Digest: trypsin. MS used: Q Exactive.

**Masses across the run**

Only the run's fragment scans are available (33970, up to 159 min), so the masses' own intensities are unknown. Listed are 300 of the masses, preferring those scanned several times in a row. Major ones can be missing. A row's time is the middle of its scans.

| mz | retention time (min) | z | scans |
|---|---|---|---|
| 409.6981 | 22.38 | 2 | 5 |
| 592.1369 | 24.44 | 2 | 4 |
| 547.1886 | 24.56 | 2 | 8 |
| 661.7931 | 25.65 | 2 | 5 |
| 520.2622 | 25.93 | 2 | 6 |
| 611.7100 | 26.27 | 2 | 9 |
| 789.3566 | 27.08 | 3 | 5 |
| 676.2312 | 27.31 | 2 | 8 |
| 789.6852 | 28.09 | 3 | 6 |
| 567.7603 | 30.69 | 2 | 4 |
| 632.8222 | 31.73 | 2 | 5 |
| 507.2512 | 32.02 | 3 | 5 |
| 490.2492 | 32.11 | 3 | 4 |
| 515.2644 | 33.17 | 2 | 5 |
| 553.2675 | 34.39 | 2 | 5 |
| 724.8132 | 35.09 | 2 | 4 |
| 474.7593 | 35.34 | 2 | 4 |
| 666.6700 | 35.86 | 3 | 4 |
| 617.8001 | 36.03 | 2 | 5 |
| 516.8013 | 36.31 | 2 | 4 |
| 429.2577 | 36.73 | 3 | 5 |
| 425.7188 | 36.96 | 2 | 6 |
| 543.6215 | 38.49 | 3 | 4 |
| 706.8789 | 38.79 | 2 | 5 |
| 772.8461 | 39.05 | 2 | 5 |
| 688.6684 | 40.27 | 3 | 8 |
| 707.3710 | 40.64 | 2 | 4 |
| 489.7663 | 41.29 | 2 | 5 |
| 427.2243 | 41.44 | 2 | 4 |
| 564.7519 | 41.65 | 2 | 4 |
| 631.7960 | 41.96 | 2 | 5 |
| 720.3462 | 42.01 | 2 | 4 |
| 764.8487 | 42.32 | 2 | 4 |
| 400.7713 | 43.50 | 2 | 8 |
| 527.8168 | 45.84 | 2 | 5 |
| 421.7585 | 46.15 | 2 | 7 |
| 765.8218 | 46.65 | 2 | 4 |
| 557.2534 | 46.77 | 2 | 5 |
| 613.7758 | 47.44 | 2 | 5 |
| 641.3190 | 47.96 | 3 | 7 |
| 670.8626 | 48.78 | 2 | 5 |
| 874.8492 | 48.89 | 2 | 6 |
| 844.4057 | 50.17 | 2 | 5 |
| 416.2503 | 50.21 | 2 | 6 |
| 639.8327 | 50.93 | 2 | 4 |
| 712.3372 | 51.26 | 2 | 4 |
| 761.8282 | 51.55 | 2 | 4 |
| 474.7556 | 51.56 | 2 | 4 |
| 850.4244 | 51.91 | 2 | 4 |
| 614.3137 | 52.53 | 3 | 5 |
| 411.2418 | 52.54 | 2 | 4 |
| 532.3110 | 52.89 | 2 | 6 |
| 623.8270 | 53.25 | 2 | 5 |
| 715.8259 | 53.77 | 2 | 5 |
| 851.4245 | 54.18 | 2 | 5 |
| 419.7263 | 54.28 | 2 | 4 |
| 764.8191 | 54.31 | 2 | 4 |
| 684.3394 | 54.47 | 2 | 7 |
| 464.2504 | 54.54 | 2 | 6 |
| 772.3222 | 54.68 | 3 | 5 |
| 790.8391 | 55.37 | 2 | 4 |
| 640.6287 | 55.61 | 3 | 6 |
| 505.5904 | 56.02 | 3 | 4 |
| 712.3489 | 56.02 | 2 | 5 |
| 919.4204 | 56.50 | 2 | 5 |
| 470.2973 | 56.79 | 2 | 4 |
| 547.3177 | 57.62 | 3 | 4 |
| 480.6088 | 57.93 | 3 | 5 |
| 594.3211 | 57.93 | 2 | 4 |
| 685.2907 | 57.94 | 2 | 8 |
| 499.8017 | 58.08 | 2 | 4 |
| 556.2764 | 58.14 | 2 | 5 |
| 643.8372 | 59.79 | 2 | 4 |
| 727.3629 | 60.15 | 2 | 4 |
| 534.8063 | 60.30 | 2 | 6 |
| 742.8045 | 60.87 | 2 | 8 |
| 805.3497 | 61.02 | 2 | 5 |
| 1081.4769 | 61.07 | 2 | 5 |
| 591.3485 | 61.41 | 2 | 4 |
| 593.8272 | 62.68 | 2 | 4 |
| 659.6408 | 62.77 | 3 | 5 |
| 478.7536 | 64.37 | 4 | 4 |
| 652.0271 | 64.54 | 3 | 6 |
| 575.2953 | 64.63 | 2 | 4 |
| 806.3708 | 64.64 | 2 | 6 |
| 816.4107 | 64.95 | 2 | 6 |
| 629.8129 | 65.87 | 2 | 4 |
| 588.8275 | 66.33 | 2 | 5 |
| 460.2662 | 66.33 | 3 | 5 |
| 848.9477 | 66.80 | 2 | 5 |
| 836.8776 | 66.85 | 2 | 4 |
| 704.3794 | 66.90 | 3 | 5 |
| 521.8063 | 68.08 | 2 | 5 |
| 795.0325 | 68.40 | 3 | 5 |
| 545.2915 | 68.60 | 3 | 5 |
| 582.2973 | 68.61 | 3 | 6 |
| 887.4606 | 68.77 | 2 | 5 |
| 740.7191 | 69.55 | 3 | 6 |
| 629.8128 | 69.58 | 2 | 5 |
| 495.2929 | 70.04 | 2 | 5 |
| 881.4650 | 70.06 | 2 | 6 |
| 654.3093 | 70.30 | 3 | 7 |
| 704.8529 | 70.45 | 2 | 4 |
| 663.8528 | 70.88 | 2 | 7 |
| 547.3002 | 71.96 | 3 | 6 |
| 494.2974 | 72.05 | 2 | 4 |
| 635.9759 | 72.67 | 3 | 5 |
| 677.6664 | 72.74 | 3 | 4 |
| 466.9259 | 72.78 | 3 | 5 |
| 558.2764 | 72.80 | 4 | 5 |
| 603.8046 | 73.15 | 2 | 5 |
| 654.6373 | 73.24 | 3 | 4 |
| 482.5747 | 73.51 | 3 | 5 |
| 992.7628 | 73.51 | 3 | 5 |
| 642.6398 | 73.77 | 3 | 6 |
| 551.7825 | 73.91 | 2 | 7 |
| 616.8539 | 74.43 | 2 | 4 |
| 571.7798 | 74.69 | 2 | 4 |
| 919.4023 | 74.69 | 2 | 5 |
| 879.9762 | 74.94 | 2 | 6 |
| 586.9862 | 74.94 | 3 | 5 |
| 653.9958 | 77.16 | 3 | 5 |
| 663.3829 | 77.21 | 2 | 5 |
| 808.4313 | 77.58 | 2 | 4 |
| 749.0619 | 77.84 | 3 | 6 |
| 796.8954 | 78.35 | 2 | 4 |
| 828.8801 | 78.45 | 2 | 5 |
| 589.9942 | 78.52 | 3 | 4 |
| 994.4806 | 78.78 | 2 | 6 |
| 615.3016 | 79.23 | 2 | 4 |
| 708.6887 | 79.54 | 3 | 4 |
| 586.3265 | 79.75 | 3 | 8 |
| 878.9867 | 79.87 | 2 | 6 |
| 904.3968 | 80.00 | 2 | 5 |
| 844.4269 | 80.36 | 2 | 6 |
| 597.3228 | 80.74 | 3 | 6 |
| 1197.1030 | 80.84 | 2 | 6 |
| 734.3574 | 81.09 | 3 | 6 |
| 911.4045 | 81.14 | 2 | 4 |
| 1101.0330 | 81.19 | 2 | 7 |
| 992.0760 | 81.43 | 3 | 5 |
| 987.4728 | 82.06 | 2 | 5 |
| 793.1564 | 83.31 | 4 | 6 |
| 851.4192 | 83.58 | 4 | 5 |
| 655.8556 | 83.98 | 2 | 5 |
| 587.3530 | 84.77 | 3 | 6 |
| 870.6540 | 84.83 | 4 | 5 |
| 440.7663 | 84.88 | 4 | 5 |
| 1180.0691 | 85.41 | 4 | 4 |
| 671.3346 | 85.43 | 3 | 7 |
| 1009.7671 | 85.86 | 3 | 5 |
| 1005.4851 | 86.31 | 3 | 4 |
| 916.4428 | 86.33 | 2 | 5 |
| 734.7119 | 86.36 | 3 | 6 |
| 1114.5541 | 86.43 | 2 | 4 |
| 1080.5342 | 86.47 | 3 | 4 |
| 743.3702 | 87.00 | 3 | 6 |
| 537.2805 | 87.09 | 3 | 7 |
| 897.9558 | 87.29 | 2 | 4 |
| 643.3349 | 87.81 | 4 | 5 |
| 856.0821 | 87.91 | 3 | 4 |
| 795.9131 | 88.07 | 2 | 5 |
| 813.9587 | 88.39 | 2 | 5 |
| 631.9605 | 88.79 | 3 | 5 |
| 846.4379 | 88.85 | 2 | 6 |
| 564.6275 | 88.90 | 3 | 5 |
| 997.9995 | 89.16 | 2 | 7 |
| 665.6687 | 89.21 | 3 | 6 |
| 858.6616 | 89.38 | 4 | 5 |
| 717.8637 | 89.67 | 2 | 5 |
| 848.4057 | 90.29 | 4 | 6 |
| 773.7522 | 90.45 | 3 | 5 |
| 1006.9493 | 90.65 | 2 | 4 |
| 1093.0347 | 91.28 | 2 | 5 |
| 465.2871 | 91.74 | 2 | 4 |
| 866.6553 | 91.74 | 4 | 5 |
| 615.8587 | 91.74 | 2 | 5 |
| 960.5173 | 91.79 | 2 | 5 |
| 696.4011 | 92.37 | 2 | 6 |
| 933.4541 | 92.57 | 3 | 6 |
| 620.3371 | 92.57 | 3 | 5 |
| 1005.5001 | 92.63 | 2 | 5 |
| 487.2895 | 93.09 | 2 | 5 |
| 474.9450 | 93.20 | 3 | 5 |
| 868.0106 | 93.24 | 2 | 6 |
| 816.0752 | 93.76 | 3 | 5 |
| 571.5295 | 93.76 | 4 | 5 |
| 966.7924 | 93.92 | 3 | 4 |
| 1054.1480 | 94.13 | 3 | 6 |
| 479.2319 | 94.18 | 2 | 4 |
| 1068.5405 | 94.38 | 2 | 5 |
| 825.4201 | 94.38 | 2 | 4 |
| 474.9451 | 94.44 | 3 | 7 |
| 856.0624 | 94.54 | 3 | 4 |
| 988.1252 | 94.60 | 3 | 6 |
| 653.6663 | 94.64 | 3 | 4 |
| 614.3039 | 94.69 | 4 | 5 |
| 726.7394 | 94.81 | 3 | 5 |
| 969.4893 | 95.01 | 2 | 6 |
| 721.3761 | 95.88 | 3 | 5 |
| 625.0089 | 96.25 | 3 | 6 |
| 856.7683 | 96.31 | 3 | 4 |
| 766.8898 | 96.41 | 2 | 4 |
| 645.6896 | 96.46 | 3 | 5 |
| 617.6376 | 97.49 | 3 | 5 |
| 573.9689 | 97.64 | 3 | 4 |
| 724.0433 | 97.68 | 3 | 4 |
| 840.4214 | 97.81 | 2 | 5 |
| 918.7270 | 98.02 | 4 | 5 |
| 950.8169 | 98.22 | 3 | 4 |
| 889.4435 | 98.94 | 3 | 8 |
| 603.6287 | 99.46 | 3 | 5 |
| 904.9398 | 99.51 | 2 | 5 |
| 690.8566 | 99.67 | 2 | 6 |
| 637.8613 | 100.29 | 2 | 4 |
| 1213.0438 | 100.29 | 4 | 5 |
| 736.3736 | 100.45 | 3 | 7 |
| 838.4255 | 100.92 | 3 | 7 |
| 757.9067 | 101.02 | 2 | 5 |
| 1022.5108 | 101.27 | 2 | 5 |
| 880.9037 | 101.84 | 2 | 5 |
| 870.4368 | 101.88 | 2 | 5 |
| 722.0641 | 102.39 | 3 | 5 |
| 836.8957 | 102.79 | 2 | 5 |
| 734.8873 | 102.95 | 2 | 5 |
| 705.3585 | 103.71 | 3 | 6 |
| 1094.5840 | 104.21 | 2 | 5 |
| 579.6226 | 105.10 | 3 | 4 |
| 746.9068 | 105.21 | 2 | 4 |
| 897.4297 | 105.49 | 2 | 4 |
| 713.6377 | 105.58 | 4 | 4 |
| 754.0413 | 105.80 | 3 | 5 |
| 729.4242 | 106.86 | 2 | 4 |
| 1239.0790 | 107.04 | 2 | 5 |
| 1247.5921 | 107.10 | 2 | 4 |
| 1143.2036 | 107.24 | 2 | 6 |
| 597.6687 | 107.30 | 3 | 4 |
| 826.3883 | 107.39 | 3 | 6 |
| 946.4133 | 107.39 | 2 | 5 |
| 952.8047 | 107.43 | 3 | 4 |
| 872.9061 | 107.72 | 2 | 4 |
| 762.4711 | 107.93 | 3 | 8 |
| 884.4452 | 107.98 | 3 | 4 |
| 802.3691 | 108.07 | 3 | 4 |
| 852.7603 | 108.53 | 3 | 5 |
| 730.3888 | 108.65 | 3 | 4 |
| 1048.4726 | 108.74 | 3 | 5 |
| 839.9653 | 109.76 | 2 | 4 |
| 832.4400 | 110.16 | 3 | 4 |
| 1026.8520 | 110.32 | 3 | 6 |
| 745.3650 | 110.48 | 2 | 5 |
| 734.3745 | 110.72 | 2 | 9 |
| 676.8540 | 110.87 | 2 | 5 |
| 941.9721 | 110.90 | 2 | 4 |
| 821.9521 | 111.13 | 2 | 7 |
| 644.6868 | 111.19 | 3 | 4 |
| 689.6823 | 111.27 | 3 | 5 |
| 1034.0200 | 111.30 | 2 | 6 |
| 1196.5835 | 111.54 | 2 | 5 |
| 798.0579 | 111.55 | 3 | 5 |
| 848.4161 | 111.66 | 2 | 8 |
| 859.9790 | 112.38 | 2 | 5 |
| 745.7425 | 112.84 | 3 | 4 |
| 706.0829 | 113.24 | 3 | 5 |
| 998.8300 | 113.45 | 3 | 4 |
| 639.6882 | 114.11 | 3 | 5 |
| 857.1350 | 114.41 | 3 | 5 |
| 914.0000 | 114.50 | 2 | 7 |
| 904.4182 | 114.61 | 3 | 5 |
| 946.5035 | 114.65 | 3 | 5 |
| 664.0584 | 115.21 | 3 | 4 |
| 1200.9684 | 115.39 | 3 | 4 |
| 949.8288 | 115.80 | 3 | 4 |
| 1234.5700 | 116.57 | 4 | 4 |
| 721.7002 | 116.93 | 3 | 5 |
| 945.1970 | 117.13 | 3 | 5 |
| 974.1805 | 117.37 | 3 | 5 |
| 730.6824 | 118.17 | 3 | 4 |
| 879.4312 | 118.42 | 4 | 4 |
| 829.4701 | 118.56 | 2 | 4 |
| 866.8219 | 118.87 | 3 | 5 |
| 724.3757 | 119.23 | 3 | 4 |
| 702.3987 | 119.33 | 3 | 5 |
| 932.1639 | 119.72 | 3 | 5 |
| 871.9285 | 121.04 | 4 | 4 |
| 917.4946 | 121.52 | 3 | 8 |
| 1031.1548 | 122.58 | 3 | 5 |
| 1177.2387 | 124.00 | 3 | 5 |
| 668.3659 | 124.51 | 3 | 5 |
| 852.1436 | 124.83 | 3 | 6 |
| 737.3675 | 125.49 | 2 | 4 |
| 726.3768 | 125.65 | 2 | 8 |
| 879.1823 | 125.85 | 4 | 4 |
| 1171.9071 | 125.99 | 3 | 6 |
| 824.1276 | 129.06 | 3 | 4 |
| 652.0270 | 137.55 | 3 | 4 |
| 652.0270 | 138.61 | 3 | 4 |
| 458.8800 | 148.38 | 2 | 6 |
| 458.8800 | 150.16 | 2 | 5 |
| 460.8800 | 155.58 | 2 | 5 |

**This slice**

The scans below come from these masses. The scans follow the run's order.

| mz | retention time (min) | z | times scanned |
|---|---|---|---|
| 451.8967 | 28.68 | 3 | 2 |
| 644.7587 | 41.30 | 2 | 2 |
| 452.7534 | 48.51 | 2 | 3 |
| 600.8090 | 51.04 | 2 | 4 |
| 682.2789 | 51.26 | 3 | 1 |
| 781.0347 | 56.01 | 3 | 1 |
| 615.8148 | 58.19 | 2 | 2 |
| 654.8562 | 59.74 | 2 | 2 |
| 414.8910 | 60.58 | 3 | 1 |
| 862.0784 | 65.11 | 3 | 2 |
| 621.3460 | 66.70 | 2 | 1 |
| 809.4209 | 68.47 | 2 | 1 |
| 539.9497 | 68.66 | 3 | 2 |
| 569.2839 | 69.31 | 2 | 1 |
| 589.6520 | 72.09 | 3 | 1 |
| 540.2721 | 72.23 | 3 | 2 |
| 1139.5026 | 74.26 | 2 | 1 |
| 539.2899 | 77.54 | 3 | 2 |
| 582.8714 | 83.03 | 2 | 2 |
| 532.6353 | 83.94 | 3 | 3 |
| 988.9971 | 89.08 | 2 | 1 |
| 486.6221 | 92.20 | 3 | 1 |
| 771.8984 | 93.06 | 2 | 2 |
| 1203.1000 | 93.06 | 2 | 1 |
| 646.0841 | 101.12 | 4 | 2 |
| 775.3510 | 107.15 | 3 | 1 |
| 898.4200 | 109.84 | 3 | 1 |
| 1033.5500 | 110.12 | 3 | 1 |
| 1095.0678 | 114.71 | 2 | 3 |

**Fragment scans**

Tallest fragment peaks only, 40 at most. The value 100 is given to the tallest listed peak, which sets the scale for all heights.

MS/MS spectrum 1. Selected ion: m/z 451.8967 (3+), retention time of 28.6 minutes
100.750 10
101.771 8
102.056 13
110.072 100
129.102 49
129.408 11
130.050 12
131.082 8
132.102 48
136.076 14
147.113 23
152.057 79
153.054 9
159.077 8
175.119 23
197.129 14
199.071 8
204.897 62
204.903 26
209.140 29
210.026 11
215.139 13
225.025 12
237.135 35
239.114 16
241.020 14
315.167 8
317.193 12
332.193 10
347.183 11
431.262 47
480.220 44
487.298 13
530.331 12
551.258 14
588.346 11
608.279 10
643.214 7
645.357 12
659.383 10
Peak annotations: 147.113 -> y1, 332.193 -> y3, 431.262 -> y4, 530.331 -> y5, 645.357 -> y6, 237.135 -> b2, 480.220 -> b4, 551.258 -> b5, 608.279 -> b6, 129.102 -> y1-H2O, 315.167 -> y3-NH3, 347.183 -> b3-H2O, 209.140 -> a2, 131.082 -> internal-GT-CO, 159.077 -> internal-GT, 110.072 -> immonium H
Proposed sequence: HVQDAGTDVVNAK - almost certain

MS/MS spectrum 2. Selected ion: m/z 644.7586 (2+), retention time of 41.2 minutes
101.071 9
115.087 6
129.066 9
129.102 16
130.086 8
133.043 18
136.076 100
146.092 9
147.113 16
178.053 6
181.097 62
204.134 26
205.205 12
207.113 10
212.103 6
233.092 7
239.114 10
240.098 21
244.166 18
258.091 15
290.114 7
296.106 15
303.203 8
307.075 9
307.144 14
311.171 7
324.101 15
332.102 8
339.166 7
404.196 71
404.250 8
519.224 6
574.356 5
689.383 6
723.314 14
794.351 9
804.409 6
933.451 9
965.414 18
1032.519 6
Peak annotations: 147.113 -> y1, 307.144 -> y2, 404.196 -> y3, 519.224 -> y4, 723.314 -> y6, 794.351 -> y7, 965.414 -> y9, 324.101 -> b2, 129.102 -> y1-H2O, 130.086 -> y1-NH3, 290.114 -> y2-NH3, 296.106 -> a2, 101.071 -> internal-AG-CO, 129.066 -> internal-AG, 258.091 -> internal-PC[Carbamidomethyl], 332.102 -> internal-C[Carbamidomethyl]GN, 133.043 -> immonium C(cam), 136.076 -> immonium Y
Proposed sequence: YC[Carbamidomethyl]GNAGFDPC[Carbamidomethyl]K - almost certain

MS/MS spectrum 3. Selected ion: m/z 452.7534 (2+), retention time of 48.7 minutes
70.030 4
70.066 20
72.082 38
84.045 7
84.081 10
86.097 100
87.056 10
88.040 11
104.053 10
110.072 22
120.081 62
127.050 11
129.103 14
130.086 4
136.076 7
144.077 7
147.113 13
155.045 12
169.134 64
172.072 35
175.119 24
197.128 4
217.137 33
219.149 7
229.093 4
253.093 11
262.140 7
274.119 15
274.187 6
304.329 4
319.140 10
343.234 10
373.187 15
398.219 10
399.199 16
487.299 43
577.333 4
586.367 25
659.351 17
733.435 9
Peak annotations: 175.119 -> y1, 274.187 -> y2, 487.299 -> y4, 586.367 -> y5, 733.435 -> y6, 172.072 -> b2, 319.140 -> b3, 155.045 -> b2-NH3, 144.077 -> a2, 72.082 -> immonium V, 87.056 -> immonium N, 120.081 -> immonium F
Proposed sequence: GNFVNVVR - almost certain

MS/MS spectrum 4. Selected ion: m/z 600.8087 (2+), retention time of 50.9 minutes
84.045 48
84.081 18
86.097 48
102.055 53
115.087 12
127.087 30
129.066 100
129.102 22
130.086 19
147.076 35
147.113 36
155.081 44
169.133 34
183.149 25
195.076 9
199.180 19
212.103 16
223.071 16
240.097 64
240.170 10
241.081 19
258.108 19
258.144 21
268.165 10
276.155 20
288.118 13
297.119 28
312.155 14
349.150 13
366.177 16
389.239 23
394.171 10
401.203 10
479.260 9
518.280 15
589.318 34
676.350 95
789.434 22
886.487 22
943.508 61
Peak annotations: 147.113 -> y1, 276.155 -> y2, 518.280 -> y4, 312.155 -> b3, 129.102 -> y1-H2O, 130.086 -> y1-NH3, 258.144 -> y2-H2O, 401.203 -> y8-NH3²⁺, 169.133 -> a2, 84.045 -> immonium E-H2O, 84.081 -> immonium K-NH3, 86.097 -> immonium L/I, 102.055 -> immonium E
Proposed sequence: VPDASGVGLEEK - more likely than not / HTREASELEK at M+1 - less likely
More than one sequence is compatible with the scan.

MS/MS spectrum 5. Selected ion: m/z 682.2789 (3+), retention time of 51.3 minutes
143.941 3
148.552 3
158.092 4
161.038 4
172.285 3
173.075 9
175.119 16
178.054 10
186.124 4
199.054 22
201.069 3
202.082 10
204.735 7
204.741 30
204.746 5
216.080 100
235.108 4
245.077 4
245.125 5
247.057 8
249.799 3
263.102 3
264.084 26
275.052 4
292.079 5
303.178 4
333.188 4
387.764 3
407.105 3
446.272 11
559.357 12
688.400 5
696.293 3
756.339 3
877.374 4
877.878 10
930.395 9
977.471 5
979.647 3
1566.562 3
Peak annotations: 175.119 -> y1, 333.188 -> y3, 446.272 -> y4, 559.357 -> y5, 688.400 -> y6, 977.471 -> y8, 877.374 -> y14²⁺, 292.079 -> b2, 407.105 -> b3, 158.092 -> y1-NH3, 245.125 -> y2-NH3, 264.084 -> a2
Proposed sequence: C[Carbamidomethyl]MDEDC[Carbamidomethyl]TRC[Carbamidomethyl]EELLASR - almost certain

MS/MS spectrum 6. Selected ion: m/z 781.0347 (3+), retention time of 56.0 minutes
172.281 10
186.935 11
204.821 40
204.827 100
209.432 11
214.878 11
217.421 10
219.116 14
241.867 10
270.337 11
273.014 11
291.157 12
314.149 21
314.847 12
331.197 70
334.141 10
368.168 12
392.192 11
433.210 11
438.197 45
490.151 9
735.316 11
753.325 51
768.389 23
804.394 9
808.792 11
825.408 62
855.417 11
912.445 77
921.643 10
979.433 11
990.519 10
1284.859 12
Peak annotations: 331.197 -> y3, 768.389 -> y8, 825.408 -> y9, 912.445 -> y10, 753.325 -> b8, 735.316 -> b8-H2O, 368.168 -> b8-H2O²⁺, 979.433 -> b10-H2O, 334.141 -> internal-SVM[Oxidation], 433.210 -> internal-SVM[Oxidation]V, 438.197 -> internal-PGPAD
Proposed sequence: SGNHVNGSPFSVM[Oxidation]VSGPGPADPSK - about even

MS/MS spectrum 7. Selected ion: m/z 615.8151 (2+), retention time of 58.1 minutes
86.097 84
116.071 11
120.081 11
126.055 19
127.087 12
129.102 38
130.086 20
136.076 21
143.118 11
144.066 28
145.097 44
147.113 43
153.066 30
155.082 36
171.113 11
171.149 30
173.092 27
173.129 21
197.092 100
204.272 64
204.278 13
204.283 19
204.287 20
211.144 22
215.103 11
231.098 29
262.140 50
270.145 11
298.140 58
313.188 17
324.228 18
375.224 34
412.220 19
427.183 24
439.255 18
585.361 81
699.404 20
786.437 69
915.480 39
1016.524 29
Peak annotations: 147.113 -> y1, 262.140 -> y2, 375.224 -> y3, 585.361 -> y5, 699.404 -> y6, 786.437 -> y7, 915.480 -> y8, 1016.524 -> y9, 144.066 -> b1, 215.103 -> b2, 129.102 -> y1-H2O, 130.086 -> y1-NH3, 197.092 -> b2-H2O, 298.140 -> b3-H2O, 427.183 -> b4-H2O, 116.071 -> a1, 145.097 -> internal-AT-CO, 155.082 -> internal-AT-H2O, 173.092 -> internal-AT, 211.144 -> internal-PL, 231.098 -> internal-TE, 324.228 -> internal-PLL, 412.220 -> internal-SNPL, 439.255 -> internal-PLLD, 86.097 -> immonium L/I
Proposed sequence: [Acetyl]-TATESNPLLDK - almost certain

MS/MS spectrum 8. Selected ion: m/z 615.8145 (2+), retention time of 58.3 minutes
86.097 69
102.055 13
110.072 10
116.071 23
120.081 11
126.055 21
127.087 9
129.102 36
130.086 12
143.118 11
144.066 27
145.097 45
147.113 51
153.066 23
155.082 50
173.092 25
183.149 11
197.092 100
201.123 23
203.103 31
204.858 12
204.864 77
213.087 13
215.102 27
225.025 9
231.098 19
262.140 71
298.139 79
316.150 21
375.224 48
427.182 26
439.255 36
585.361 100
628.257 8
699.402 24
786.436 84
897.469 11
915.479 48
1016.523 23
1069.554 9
Same precursor as scan 7 and at about the same time. The peaks in common include that scan's y1, y2, y3, y5, y6, y7, y8 and y9.
Peak annotations: 147.113 -> y1, 262.140 -> y2, 375.224 -> y3, 585.361 -> y5, 699.402 -> y6, 786.436 -> y7, 915.479 -> y8, 1016.523 -> y9, 144.066 -> b1, 215.102 -> b2, 316.150 -> b3, 129.102 -> y1-H2O, 130.086 -> y1-NH3, 897.469 -> y8-H2O, 1069.554 -> y10-H2O, 197.092 -> b2-H2O, 298.139 -> b3-H2O, 427.182 -> b4-H2O, 628.257 -> b6-H2O, 116.071 -> a1, 145.097 -> internal-AT-CO, 155.082 -> internal-AT-H2O, 173.092 -> internal-AT, 203.103 -> internal-TE-CO, 213.087 -> internal-TE-H2O, 231.098 -> internal-TE, 439.255 -> internal-PLLD, 86.097 -> immonium L/I, 102.055 -> immonium E
Proposed sequence: [Acetyl]-TATESNPLLDK - almost certain

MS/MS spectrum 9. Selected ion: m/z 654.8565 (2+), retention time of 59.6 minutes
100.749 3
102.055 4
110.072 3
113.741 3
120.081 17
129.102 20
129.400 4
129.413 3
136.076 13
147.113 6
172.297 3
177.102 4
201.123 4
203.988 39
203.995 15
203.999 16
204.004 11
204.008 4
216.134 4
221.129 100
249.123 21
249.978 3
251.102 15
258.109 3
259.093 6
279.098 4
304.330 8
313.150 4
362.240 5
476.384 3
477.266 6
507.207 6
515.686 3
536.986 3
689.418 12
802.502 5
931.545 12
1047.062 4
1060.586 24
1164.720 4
Peak annotations: 147.113 -> y1, 362.240 -> y3, 477.266 -> y4, 689.418 -> y6, 802.502 -> y7, 931.545 -> y8, 1060.586 -> y9, 249.123 -> b2, 507.207 -> b4, 129.102 -> y1-H2O, 221.129 -> a2, 216.134 -> internal-SK, 259.093 -> internal-EE, 102.055 -> immonium E, 120.081 -> immonium F
Proposed sequence: TFEEIVLDSKK - almost certain

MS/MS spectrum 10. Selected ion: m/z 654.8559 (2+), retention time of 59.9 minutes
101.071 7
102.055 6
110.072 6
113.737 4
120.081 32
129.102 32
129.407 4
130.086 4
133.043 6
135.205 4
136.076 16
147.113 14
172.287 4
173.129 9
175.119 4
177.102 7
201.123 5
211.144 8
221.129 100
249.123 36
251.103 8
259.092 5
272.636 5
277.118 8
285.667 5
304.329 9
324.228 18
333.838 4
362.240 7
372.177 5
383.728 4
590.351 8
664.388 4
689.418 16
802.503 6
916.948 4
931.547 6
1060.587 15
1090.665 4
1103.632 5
The same precursor as scan 9 and at about the same time. Recurring here: that scan's b2, y1, y3, y6, y7, y8 and y9.
Peak annotations: 147.113 -> y1, 362.240 -> y3, 590.351 -> y5, 689.418 -> y6, 802.503 -> y7, 931.547 -> y8, 1060.587 -> y9, 249.123 -> b2, 129.102 -> y1-H2O, 130.086 -> y1-NH3, 221.129 -> a2, 259.092 -> internal-EE, 277.118 -> internal-FE, 372.177 -> internal-EEI, 102.055 -> immonium E, 120.081 -> immonium F
Proposed sequence: TFEEIVLDSKK - almost certain

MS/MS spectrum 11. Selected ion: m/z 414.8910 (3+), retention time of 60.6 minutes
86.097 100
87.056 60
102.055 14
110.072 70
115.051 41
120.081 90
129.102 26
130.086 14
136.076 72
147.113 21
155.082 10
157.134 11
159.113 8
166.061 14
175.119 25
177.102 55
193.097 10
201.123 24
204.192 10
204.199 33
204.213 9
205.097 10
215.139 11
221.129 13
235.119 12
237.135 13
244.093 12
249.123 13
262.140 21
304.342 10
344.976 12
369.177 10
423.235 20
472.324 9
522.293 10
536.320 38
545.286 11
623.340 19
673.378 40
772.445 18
Peak annotations: 175.119 -> y1, 423.235 -> y3, 536.320 -> y4, 673.378 -> y5, 772.445 -> y6, 115.051 -> b2, 87.056 -> a2, 215.139 -> internal-LT, 221.129 -> internal-TF-CO, 237.135 -> internal-VH, 244.093 -> internal-NE, 249.123 -> internal-TF, 86.097 -> immonium L/I, 102.055 -> immonium E, 110.072 -> immonium H, 120.081 -> immonium F
Proposed sequence: GGNEIVHLTFR - almost certain

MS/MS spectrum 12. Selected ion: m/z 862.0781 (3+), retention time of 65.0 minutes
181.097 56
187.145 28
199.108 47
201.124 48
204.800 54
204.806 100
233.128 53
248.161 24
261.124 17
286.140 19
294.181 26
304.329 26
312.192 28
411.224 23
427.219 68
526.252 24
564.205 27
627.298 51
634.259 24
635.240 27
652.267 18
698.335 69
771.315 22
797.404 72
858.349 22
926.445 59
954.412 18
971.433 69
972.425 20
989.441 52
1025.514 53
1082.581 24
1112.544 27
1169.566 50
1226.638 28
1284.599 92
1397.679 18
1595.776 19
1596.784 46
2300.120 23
Peak annotations: 248.161 -> y2, 411.224 -> y3, 526.252 -> y4, 627.298 -> y5, 698.335 -> y6, 797.404 -> y7, 926.445 -> y8, 1025.514 -> y9, 1112.544 -> y10, 1169.566 -> y11, 1284.599 -> y12, 1397.679 -> y13, 1595.776 -> y15, 652.267 -> b6, 989.441 -> b9, 564.205 -> b5-NH3, 634.259 -> b6-H2O, 635.240 -> b6-NH3, 771.315 -> b7-H2O, 858.349 -> b8-H2O, 971.433 -> b9-H2O, 972.425 -> b9-NH3, 181.097 -> internal-PT-H2O, 199.108 -> internal-PT, 201.124 -> internal-SL, 286.140 -> internal-IDG, 294.181 -> internal-LPT-H2O, 312.192 -> internal-LPT, 427.219 -> internal-PTID
Proposed sequence: QDHEAAHSLPTIDGSVEVATDYTK - more likely than not

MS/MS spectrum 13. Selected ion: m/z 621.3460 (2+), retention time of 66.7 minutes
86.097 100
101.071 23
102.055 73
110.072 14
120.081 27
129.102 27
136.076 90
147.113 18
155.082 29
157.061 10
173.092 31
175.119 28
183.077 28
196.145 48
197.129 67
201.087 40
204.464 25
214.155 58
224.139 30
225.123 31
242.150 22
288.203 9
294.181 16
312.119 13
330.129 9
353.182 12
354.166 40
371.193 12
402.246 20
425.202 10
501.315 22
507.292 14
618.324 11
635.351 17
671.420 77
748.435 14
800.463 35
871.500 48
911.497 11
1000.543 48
Peak annotations: 175.119 -> y1, 501.315 -> y5, 871.500 -> y8, 1000.543 -> y9, 242.150 -> b2, 371.193 -> b3, 224.139 -> b2-H2O, 225.123 -> b2-NH3, 353.182 -> b3-H2O, 354.166 -> b3-NH3, 101.071 -> a1, 214.155 -> a2, 86.097 -> immonium L/I, 102.055 -> immonium E
Proposed sequence: QLEEQLLAAAR - more likely than not / LQELQENVLR - less likely
More than one sequence is compatible with the scan.

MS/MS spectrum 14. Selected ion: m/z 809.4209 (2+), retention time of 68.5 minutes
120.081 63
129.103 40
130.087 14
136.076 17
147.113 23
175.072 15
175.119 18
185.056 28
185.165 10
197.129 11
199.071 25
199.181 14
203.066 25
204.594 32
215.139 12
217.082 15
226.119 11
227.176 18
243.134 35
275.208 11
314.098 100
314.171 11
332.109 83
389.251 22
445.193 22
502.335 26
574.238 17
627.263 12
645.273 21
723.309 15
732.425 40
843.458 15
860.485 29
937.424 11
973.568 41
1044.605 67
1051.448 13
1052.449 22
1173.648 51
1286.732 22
Peak annotations: 147.113 -> y1, 275.208 -> y2, 389.251 -> y3, 502.335 -> y4, 732.425 -> y6, 860.485 -> y7, 973.568 -> y8, 1044.605 -> y9, 1173.648 -> y10, 1286.732 -> y11, 203.066 -> b2, 332.109 -> b3, 445.193 -> b4, 574.238 -> b5, 645.273 -> b6, 129.103 -> y1-H2O, 130.087 -> y1-NH3, 843.458 -> y7-NH3, 185.056 -> b2-H2O, 314.098 -> b3-H2O, 627.263 -> b6-H2O, 175.072 -> a2, 199.071 -> internal-SE-H2O, 215.139 -> internal-EL-CO, 217.082 -> internal-SE, 243.134 -> internal-EL, 314.171 -> internal-LEA
Proposed sequence: DSELEALQTELNKK - almost certain

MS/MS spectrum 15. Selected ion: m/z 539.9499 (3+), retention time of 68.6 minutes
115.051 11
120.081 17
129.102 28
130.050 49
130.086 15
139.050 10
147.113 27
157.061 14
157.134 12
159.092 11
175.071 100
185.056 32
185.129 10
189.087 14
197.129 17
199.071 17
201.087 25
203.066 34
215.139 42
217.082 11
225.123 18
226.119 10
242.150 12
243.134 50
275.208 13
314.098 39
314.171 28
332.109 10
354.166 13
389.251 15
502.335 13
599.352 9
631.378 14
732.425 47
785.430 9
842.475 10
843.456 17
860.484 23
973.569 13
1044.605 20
The same neutral mass as scan 14, in a different charge state and at about the same time. The peaks in common include scan 14's y1, y2, y3, y4, y6, y7, y8 and y9.
Peak annotations: 147.113 -> y1, 275.208 -> y2, 389.251 -> y3, 502.335 -> y4, 631.378 -> y5, 732.425 -> y6, 860.484 -> y7, 973.569 -> y8, 1044.605 -> y9, 203.066 -> b2, 332.109 -> b3, 129.102 -> y1-H2O, 130.086 -> y1-NH3, 842.475 -> y7-H2O, 843.456 -> y7-NH3, 185.056 -> b2-H2O, 314.098 -> b3-H2O, 175.071 -> a2, 157.134 -> internal-AL-CO, 185.129 -> internal-AL, 189.087 -> internal-SE-CO, 199.071 -> internal-SE-H2O, 201.087 -> internal-EA, 215.139 -> internal-EL-CO, 217.082 -> internal-SE, 225.123 -> internal-EL-H2O, 242.150 -> internal-LQ, 243.134 -> internal-EL, 314.171 -> internal-LEA
Proposed sequence: DSELEALQTELNKK - almost certain

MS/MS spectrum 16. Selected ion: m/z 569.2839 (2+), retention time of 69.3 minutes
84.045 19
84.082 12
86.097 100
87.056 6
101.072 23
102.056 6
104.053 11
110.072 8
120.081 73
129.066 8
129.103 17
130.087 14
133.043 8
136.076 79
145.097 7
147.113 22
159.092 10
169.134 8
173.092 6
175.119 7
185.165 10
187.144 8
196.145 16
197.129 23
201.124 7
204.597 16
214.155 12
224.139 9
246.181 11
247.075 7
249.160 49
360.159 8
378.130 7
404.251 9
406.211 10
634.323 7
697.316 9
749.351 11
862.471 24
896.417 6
Peak annotations: 147.113 -> y1, 246.181 -> y2, 406.211 -> y3, 634.323 -> y5, 749.351 -> y6, 896.417 -> y7, 129.103 -> y1-H2O, 130.087 -> y1-NH3, 224.139 -> b2-H2O, 101.072 -> a1, 214.155 -> a2, 378.130 -> internal-FDD, 84.045 -> immonium Q-NH3, 84.082 -> immonium K-NH3, 86.097 -> immonium L/I, 120.081 -> immonium F, 133.043 -> immonium C(cam)
Proposed sequence: QLFDDLC[Carbamidomethyl]VK - almost certain

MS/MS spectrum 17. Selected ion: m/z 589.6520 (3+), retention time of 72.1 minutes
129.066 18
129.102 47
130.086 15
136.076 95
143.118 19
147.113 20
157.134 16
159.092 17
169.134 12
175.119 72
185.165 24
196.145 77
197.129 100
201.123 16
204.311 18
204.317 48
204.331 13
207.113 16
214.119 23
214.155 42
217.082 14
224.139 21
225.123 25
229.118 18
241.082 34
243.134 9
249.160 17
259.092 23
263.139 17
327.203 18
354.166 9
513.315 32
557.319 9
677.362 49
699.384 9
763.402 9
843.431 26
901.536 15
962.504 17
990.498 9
Peak annotations: 175.119 -> y1, 513.315 -> y4, 763.402 -> y12²⁺, 224.139 -> b2-H2O, 225.123 -> b2-NH3, 354.166 -> b3-NH3, 214.155 -> a2
Proposed sequence: QLEEELENLRPQLR - about even

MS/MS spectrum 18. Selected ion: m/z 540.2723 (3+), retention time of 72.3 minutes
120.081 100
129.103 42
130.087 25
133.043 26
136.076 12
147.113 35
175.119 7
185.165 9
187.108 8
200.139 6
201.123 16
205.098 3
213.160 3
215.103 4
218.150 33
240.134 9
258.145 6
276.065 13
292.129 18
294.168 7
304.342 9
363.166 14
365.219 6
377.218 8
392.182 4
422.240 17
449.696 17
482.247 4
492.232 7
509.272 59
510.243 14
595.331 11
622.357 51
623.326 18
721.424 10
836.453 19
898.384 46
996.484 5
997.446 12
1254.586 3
Peak annotations: 147.113 -> y1, 218.150 -> y2, 365.219 -> y3, 422.240 -> y4, 509.272 -> y5, 622.357 -> y6, 721.424 -> y7, 836.453 -> y8, 996.484 -> y9, 294.168 -> b2, 510.243 -> b4, 623.326 -> b5, 392.182 -> b6²⁺, 898.384 -> b7, 449.696 -> b7²⁺, 997.446 -> b8, 1254.586 -> b11, 129.103 -> y1-H2O, 130.087 -> y1-NH3, 200.139 -> y2-H2O, 201.123 -> y2-NH3, 492.232 -> b4-H2O, 482.247 -> a4, 595.331 -> a5, 185.165 -> internal-VI-CO, 187.108 -> internal-DV-CO, 205.098 -> internal-GF, 213.160 -> internal-VI, 215.103 -> internal-DV, 240.134 -> internal-ISG-H2O, 258.145 -> internal-ISG, 276.065 -> internal-C[Carbamidomethyl]D, 292.129 -> internal-SGF, 363.166 -> internal-SGFA, 120.081 -> immonium F, 133.043 -> immonium C(cam)
Proposed sequence: HRESLC[Carbamidomethyl]DVISGFAK - almost certain

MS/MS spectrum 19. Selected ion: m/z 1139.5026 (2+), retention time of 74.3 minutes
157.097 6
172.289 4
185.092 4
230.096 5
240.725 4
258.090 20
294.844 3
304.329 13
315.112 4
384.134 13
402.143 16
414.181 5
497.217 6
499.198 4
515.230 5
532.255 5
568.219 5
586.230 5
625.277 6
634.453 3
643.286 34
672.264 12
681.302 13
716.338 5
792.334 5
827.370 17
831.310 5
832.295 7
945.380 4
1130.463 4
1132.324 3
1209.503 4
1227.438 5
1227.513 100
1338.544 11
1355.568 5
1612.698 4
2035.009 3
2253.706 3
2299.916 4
Peak annotations: 672.264 -> y5, 832.295 -> y6, 945.380 -> y7, 1130.463 -> y9, 1227.513 -> y10, 1355.568 -> y11, 1612.698 -> y14, 1209.503 -> y10-H2O, 1338.544 -> y11-NH3, 792.334 -> b8-H2O, 157.097 -> internal-PS-CO, 185.092 -> internal-PS, 230.096 -> internal-PC[Carbamidomethyl]-CO, 258.090 -> internal-PC[Carbamidomethyl], 315.112 -> internal-PC[Carbamidomethyl]G, 402.143 -> internal-SPC[Carbamidomethyl]G, 499.198 -> internal-PSPC[Carbamidomethyl]G, 515.230 -> internal-PC[Carbamidomethyl]GSL, 586.230 -> internal-PSPC[Carbamidomethyl]GS, 643.286 -> internal-PC[Carbamidomethyl]GSLQ
Proposed sequence: [Gln->pyro-Glu]-QLPSPC[Carbamidomethyl]GSLQPGQLC[Carbamidomethyl]C[Carbamidomethyl]DSYK - highly likely

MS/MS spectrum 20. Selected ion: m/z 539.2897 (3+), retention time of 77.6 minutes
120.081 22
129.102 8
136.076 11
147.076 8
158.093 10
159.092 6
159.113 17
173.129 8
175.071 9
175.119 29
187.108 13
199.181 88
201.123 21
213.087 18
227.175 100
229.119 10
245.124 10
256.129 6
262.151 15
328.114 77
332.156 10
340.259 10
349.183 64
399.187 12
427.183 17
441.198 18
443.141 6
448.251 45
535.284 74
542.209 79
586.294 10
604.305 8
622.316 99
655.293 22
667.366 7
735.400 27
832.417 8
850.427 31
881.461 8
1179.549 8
Peak annotations: nothing assigned
Proposed sequence: not identified

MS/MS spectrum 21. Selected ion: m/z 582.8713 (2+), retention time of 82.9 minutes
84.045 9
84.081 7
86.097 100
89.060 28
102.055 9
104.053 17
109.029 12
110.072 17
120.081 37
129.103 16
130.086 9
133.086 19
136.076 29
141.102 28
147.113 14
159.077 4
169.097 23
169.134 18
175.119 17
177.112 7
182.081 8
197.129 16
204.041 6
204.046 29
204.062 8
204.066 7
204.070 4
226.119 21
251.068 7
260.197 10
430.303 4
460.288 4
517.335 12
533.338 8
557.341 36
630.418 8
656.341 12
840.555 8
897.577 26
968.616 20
Peak annotations: 147.113 -> y1, 260.197 -> y2, 430.303 -> y4, 517.335 -> y5, 630.418 -> y6, 840.555 -> y8, 897.577 -> y9, 968.616 -> y10, 533.338 -> y11²⁺, 197.129 -> b2, 129.103 -> y1-H2O, 130.086 -> y1-NH3, 169.134 -> a2, 226.119 -> internal-PAG, 84.081 -> immonium K-NH3, 86.097 -> immonium L/I
Proposed sequence: VPAGPLLSGILK - almost certain

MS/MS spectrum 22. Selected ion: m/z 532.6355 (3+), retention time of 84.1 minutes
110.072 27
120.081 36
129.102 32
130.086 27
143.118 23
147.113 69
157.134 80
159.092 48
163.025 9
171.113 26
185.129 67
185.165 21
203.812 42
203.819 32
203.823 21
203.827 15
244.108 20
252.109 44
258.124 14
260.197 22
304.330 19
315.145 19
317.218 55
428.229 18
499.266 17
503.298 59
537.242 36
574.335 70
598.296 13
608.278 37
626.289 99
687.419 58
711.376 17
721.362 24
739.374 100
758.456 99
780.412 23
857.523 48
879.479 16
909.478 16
Peak annotations: 147.113 -> y1, 260.197 -> y2, 317.218 -> y3, 503.298 -> y4, 574.335 -> y5, 687.419 -> y6, 758.456 -> y7, 857.523 -> y8, 252.109 -> b2, 626.289 -> b6, 739.374 -> b7, 909.478 -> b9, 129.102 -> y1-H2O, 130.086 -> y1-NH3, 537.242 -> b5-H2O, 608.278 -> b6-H2O, 721.362 -> b7-H2O, 598.296 -> a6, 711.376 -> a7, 143.118 -> internal-VA-CO, 157.134 -> internal-AL-CO, 171.113 -> internal-VA, 185.129 -> internal-AL, 244.108 -> internal-WG, 258.124 -> internal-AW, 315.145 -> internal-AWG, 428.229 -> internal-LAWG, 110.072 -> immonium H, 159.092 -> immonium W
Proposed sequence: HNTTTALVALAWGIK - almost certain

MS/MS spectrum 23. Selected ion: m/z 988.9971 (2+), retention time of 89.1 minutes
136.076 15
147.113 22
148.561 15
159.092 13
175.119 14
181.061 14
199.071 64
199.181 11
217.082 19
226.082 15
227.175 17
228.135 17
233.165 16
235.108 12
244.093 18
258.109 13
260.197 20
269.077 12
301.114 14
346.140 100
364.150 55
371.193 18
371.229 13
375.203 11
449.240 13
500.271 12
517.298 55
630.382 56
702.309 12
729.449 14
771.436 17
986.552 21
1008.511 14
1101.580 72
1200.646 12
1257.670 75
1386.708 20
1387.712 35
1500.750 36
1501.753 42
Peak annotations: 147.113 -> y1, 260.197 -> y2, 517.298 -> y4, 630.382 -> y5, 729.449 -> y6, 986.552 -> y8, 1101.580 -> y9, 1200.646 -> y10, 1257.670 -> y11, 1386.708 -> y12, 1500.750 -> y13, 217.082 -> b2, 364.150 -> b3, 371.229 -> y3-H2O, 500.271 -> y4-NH3, 199.071 -> b2-H2O, 346.140 -> b3-H2O, 702.309 -> b6-H2O, 226.082 -> internal-NE-H2O, 228.135 -> internal-LN, 235.108 -> internal-SF, 244.093 -> internal-NE, 258.109 -> internal-EQ, 301.114 -> internal-NEG, 371.193 -> internal-LQE, 375.203 -> internal-FLN, 1501.753 -> y13 iso1
Proposed sequence: ESFLNEGVDEQVLQELK - almost certain

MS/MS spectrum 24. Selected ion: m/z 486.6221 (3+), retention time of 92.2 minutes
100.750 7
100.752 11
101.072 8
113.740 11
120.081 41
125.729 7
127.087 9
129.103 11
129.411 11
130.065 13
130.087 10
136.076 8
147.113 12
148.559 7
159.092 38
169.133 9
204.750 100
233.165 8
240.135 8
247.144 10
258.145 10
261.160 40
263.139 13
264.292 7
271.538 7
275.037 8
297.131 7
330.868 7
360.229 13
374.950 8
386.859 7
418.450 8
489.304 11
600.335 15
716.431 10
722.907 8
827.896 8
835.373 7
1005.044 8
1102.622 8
Peak annotations: 147.113 -> y1, 489.304 -> y4, 716.431 -> y6, 261.160 -> b2, 360.229 -> b3, 129.103 -> y1-H2O, 130.087 -> y1-NH3, 258.145 -> y2-NH3, 600.335 -> y5-NH3, 233.165 -> a2, 101.072 -> immonium Q, 120.081 -> immonium F, 159.092 -> immonium W
Proposed sequence: IFVWPVVQTLQK - highly likely

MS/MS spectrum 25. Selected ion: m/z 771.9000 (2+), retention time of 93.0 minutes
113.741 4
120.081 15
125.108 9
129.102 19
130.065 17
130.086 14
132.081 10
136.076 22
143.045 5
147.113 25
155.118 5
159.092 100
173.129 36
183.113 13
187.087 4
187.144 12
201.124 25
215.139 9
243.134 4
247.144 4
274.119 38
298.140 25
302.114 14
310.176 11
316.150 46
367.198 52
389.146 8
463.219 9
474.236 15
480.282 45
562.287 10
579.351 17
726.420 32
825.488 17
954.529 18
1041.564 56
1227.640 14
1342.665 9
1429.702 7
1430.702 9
Peak annotations: 147.113 -> y1, 310.176 -> y2, 367.198 -> y3, 480.282 -> y4, 579.351 -> y5, 726.420 -> y6, 825.488 -> y7, 954.529 -> y8, 1041.564 -> y9, 1227.640 -> y10, 1342.665 -> y11, 1429.702 -> y12, 201.124 -> b2, 316.150 -> b3, 129.102 -> y1-H2O, 130.086 -> y1-NH3, 183.113 -> b2-H2O, 298.140 -> b3-H2O, 173.129 -> a2, 247.144 -> internal-VF, 274.119 -> internal-WS, 302.114 -> internal-DW, 389.146 -> internal-SDW, 463.219 -> internal-SEVF, 120.081 -> immonium F, 136.076 -> immonium Y, 159.092 -> immonium W, 1430.702 -> y12 iso1
Proposed sequence: LSDWSEVFVIGYK - almost certain

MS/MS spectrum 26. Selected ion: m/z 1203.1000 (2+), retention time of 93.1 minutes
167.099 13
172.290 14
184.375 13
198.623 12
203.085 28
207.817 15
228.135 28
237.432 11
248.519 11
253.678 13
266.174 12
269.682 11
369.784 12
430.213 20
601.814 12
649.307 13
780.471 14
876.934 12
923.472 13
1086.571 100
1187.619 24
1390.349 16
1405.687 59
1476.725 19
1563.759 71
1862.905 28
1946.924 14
Peak annotations: 649.307 -> y5, 1086.571 -> y9, 1187.619 -> y10, 1405.687 -> y12, 1476.725 -> y13, 1563.759 -> y14, 1862.905 -> y17, 203.085 -> b2, 430.213 -> b4, 228.135 -> internal-VQ
Proposed sequence: AMVQIGELSASMTPLNINQMTR - highly likely

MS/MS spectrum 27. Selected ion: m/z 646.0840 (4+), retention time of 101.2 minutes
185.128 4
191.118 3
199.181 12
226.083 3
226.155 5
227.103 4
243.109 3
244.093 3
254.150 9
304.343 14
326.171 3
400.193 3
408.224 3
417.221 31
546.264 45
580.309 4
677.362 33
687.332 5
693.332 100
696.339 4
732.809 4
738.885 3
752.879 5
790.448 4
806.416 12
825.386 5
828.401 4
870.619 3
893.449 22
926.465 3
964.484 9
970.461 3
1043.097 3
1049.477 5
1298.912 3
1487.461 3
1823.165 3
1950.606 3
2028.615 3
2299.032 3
Peak annotations: 417.221 -> y3, 546.264 -> y4, 693.332 -> y5, 806.416 -> y6, 893.449 -> y7, 964.484 -> y8, 244.093 -> b3, 825.386 -> b8, 1049.477 -> b10, 696.339 -> b14²⁺, 752.879 -> b15²⁺, 400.193 -> y3-NH3, 226.083 -> b3-H2O, 687.332 -> b14-H2O²⁺, 185.128 -> internal-AL, 243.109 -> internal-NQ
Proposed sequence: GADVNRPDSHGITALLASIFENQR - highly likely
Further peaks fit a co-eluting peptide: LLQDMPEVFAIPTAFGGK [z=3] - 408.224 -> y4, 580.309 -> y6, 677.362 -> y7, 790.448 -> y8, 926.465 -> b8

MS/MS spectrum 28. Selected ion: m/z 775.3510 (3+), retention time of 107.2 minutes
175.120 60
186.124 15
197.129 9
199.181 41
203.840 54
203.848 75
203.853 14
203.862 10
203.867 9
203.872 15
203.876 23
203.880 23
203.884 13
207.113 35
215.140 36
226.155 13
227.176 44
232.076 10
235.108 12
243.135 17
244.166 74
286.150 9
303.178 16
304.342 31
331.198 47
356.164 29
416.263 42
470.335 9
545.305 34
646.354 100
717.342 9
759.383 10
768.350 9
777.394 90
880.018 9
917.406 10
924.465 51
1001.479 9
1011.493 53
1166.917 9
Peak annotations: 175.120 -> y1, 303.178 -> y2, 416.263 -> y3, 545.305 -> y4, 646.354 -> y5, 777.394 -> y6, 924.465 -> y7, 1011.493 -> y8, 286.150 -> y2-NH3, 759.383 -> y6-H2O
Proposed sequence: KTDSEVMSFC[Carbamidomethyl]QSFMTELQR - highly likely

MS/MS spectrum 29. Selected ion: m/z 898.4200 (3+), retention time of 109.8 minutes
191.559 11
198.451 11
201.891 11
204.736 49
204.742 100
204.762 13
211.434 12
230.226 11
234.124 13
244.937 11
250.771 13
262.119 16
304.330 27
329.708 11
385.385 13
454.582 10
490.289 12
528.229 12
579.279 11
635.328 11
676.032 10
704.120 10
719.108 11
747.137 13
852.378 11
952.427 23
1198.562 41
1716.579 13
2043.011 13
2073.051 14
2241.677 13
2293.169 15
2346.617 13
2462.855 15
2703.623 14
Peak annotations: 490.289 -> y4, 952.427 -> y8, 1198.562 -> y10, 262.119 -> b2, 852.378 -> b8, 234.124 -> a2
Proposed sequence: NFSMMGLASGEAGQLFVTDMDTIEK at M+1 - about even

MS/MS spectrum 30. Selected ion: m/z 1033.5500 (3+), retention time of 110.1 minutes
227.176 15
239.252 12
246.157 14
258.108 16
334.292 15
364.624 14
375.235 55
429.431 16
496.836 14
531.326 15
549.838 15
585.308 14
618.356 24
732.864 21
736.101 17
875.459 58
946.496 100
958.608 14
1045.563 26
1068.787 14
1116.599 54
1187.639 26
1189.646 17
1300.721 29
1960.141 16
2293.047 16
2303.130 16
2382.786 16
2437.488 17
Peak annotations: nothing assigned
Proposed sequence: not identified
Seems to contain ions of: ILTVEDHYLEGGLGEAVLAAVAQESGVTVR [z=3] - 227.176 -> b2, 375.235 -> y3, 531.326 -> y5, 618.356 -> y6, 875.459 -> y8, 946.496 -> y9, 1045.563 -> y10, 1116.599 -> y11, 1187.639 -> y12, 1300.721 -> y13

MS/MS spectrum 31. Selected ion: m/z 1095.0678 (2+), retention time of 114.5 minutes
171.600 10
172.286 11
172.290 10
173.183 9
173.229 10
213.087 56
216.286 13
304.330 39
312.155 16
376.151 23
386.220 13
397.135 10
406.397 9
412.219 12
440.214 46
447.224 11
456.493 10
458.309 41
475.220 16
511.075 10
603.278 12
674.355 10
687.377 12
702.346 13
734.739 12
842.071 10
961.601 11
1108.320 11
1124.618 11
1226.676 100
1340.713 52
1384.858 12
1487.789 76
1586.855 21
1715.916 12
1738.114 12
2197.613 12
Peak annotations: 458.309 -> y4, 687.377 -> y6, 1226.676 -> y11, 1340.713 -> y12, 1487.789 -> y13, 1586.855 -> y14, 376.151 -> b3, 475.220 -> b4, 603.278 -> b5, 702.346 -> b6, 447.224 -> a4, 674.355 -> a6, 213.087 -> internal-PD, 312.155 -> internal-PDV, 440.214 -> internal-PDVQ
Proposed sequence: YPDVQVFNPSEILNDLVAR - highly likely

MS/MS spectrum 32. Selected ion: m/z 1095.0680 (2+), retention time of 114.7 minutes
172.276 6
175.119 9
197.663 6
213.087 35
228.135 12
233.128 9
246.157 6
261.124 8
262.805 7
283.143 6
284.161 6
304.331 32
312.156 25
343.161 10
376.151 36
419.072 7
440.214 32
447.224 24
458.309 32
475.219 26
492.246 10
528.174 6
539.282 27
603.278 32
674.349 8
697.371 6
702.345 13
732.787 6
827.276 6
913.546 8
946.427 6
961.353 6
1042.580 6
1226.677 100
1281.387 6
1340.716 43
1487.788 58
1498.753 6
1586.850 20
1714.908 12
The same precursor as scan 31 and at about the same time. Shared peaks include that scan's b4, b5, b6, y4, y11, y12, y13 and y14.
Peak annotations: 175.119 -> y1, 246.157 -> y2, 458.309 -> y4, 913.546 -> y8, 1042.580 -> y9, 1226.677 -> y11, 1340.716 -> y12, 1487.788 -> y13, 1586.850 -> y14, 1714.908 -> y15, 261.124 -> b2, 376.151 -> b3, 475.219 -> b4, 603.278 -> b5, 702.345 -> b6, 946.427 -> b8-NH3, 233.128 -> a2, 447.224 -> a4, 674.349 -> a6, 213.087 -> internal-PD, 228.135 -> internal-VQ, 312.156 -> internal-PDV, 343.161 -> internal-DVQ, 440.214 -> internal-PDVQ, 539.282 -> internal-PDVQV
Proposed sequence: YPDVQVFNPSEILNDLVAR - almost certain

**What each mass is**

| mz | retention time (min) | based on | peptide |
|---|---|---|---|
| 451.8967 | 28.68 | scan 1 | HVQDAGTDVVNAK |
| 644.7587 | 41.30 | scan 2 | YC[Carbamidomethyl]GNAGFDPC[Carbamidomethyl]K |
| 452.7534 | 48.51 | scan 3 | GNFVNVVR |
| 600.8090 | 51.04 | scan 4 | VPDASGVGLEEK (uncertain) |
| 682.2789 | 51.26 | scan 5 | C[Carbamidomethyl]MDEDC[Carbamidomethyl]TRC[Carbamidomethyl]EELLASR |
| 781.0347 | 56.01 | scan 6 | SGNHVNGSPFSVM[Oxidation]VSGPGPADPSK (uncertain) |
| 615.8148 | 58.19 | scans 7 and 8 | [Acetyl]-TATESNPLLDK |
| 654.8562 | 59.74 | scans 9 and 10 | TFEEIVLDSKK |
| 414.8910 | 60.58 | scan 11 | GGNEIVHLTFR |
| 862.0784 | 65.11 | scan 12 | QDHEAAHSLPTIDGSVEVATDYTK (uncertain) |
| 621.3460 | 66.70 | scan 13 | QLEEQLLAAAR (uncertain) |
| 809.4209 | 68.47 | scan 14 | DSELEALQTELNKK |
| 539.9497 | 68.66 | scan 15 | DSELEALQTELNKK |
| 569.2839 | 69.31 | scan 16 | QLFDDLC[Carbamidomethyl]VK |
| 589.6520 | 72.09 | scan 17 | QLEEELENLRPQLR (uncertain) |
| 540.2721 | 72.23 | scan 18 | HRESLC[Carbamidomethyl]DVISGFAK |
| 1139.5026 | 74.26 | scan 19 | [Gln->pyro-Glu]-QLPSPC[Carbamidomethyl]GSLQPGQLC[Carbamidomethyl]C[Carbamidomethyl]DSYK |
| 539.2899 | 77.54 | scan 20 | unknown |
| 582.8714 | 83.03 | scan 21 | VPAGPLLSGILK |
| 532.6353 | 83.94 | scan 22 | HNTTTALVALAWGIK |
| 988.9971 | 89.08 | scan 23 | ESFLNEGVDEQVLQELK |
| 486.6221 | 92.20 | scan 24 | IFVWPVVQTLQK |
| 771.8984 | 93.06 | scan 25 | LSDWSEVFVIGYK |
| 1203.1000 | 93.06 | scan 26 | AMVQIGELSASMTPLNINQMTR |
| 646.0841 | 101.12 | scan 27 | GADVNRPDSHGITALLASIFENQR |
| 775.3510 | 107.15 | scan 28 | KTDSEVMSFC[Carbamidomethyl]QSFMTELQR |
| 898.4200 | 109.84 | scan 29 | NFSMMGLASGEAGQLFVTDMDTIEK at M+1 (uncertain) |
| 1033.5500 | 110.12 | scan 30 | unknown |
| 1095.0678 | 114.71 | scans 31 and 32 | YPDVQVFNPSEILNDLVAR |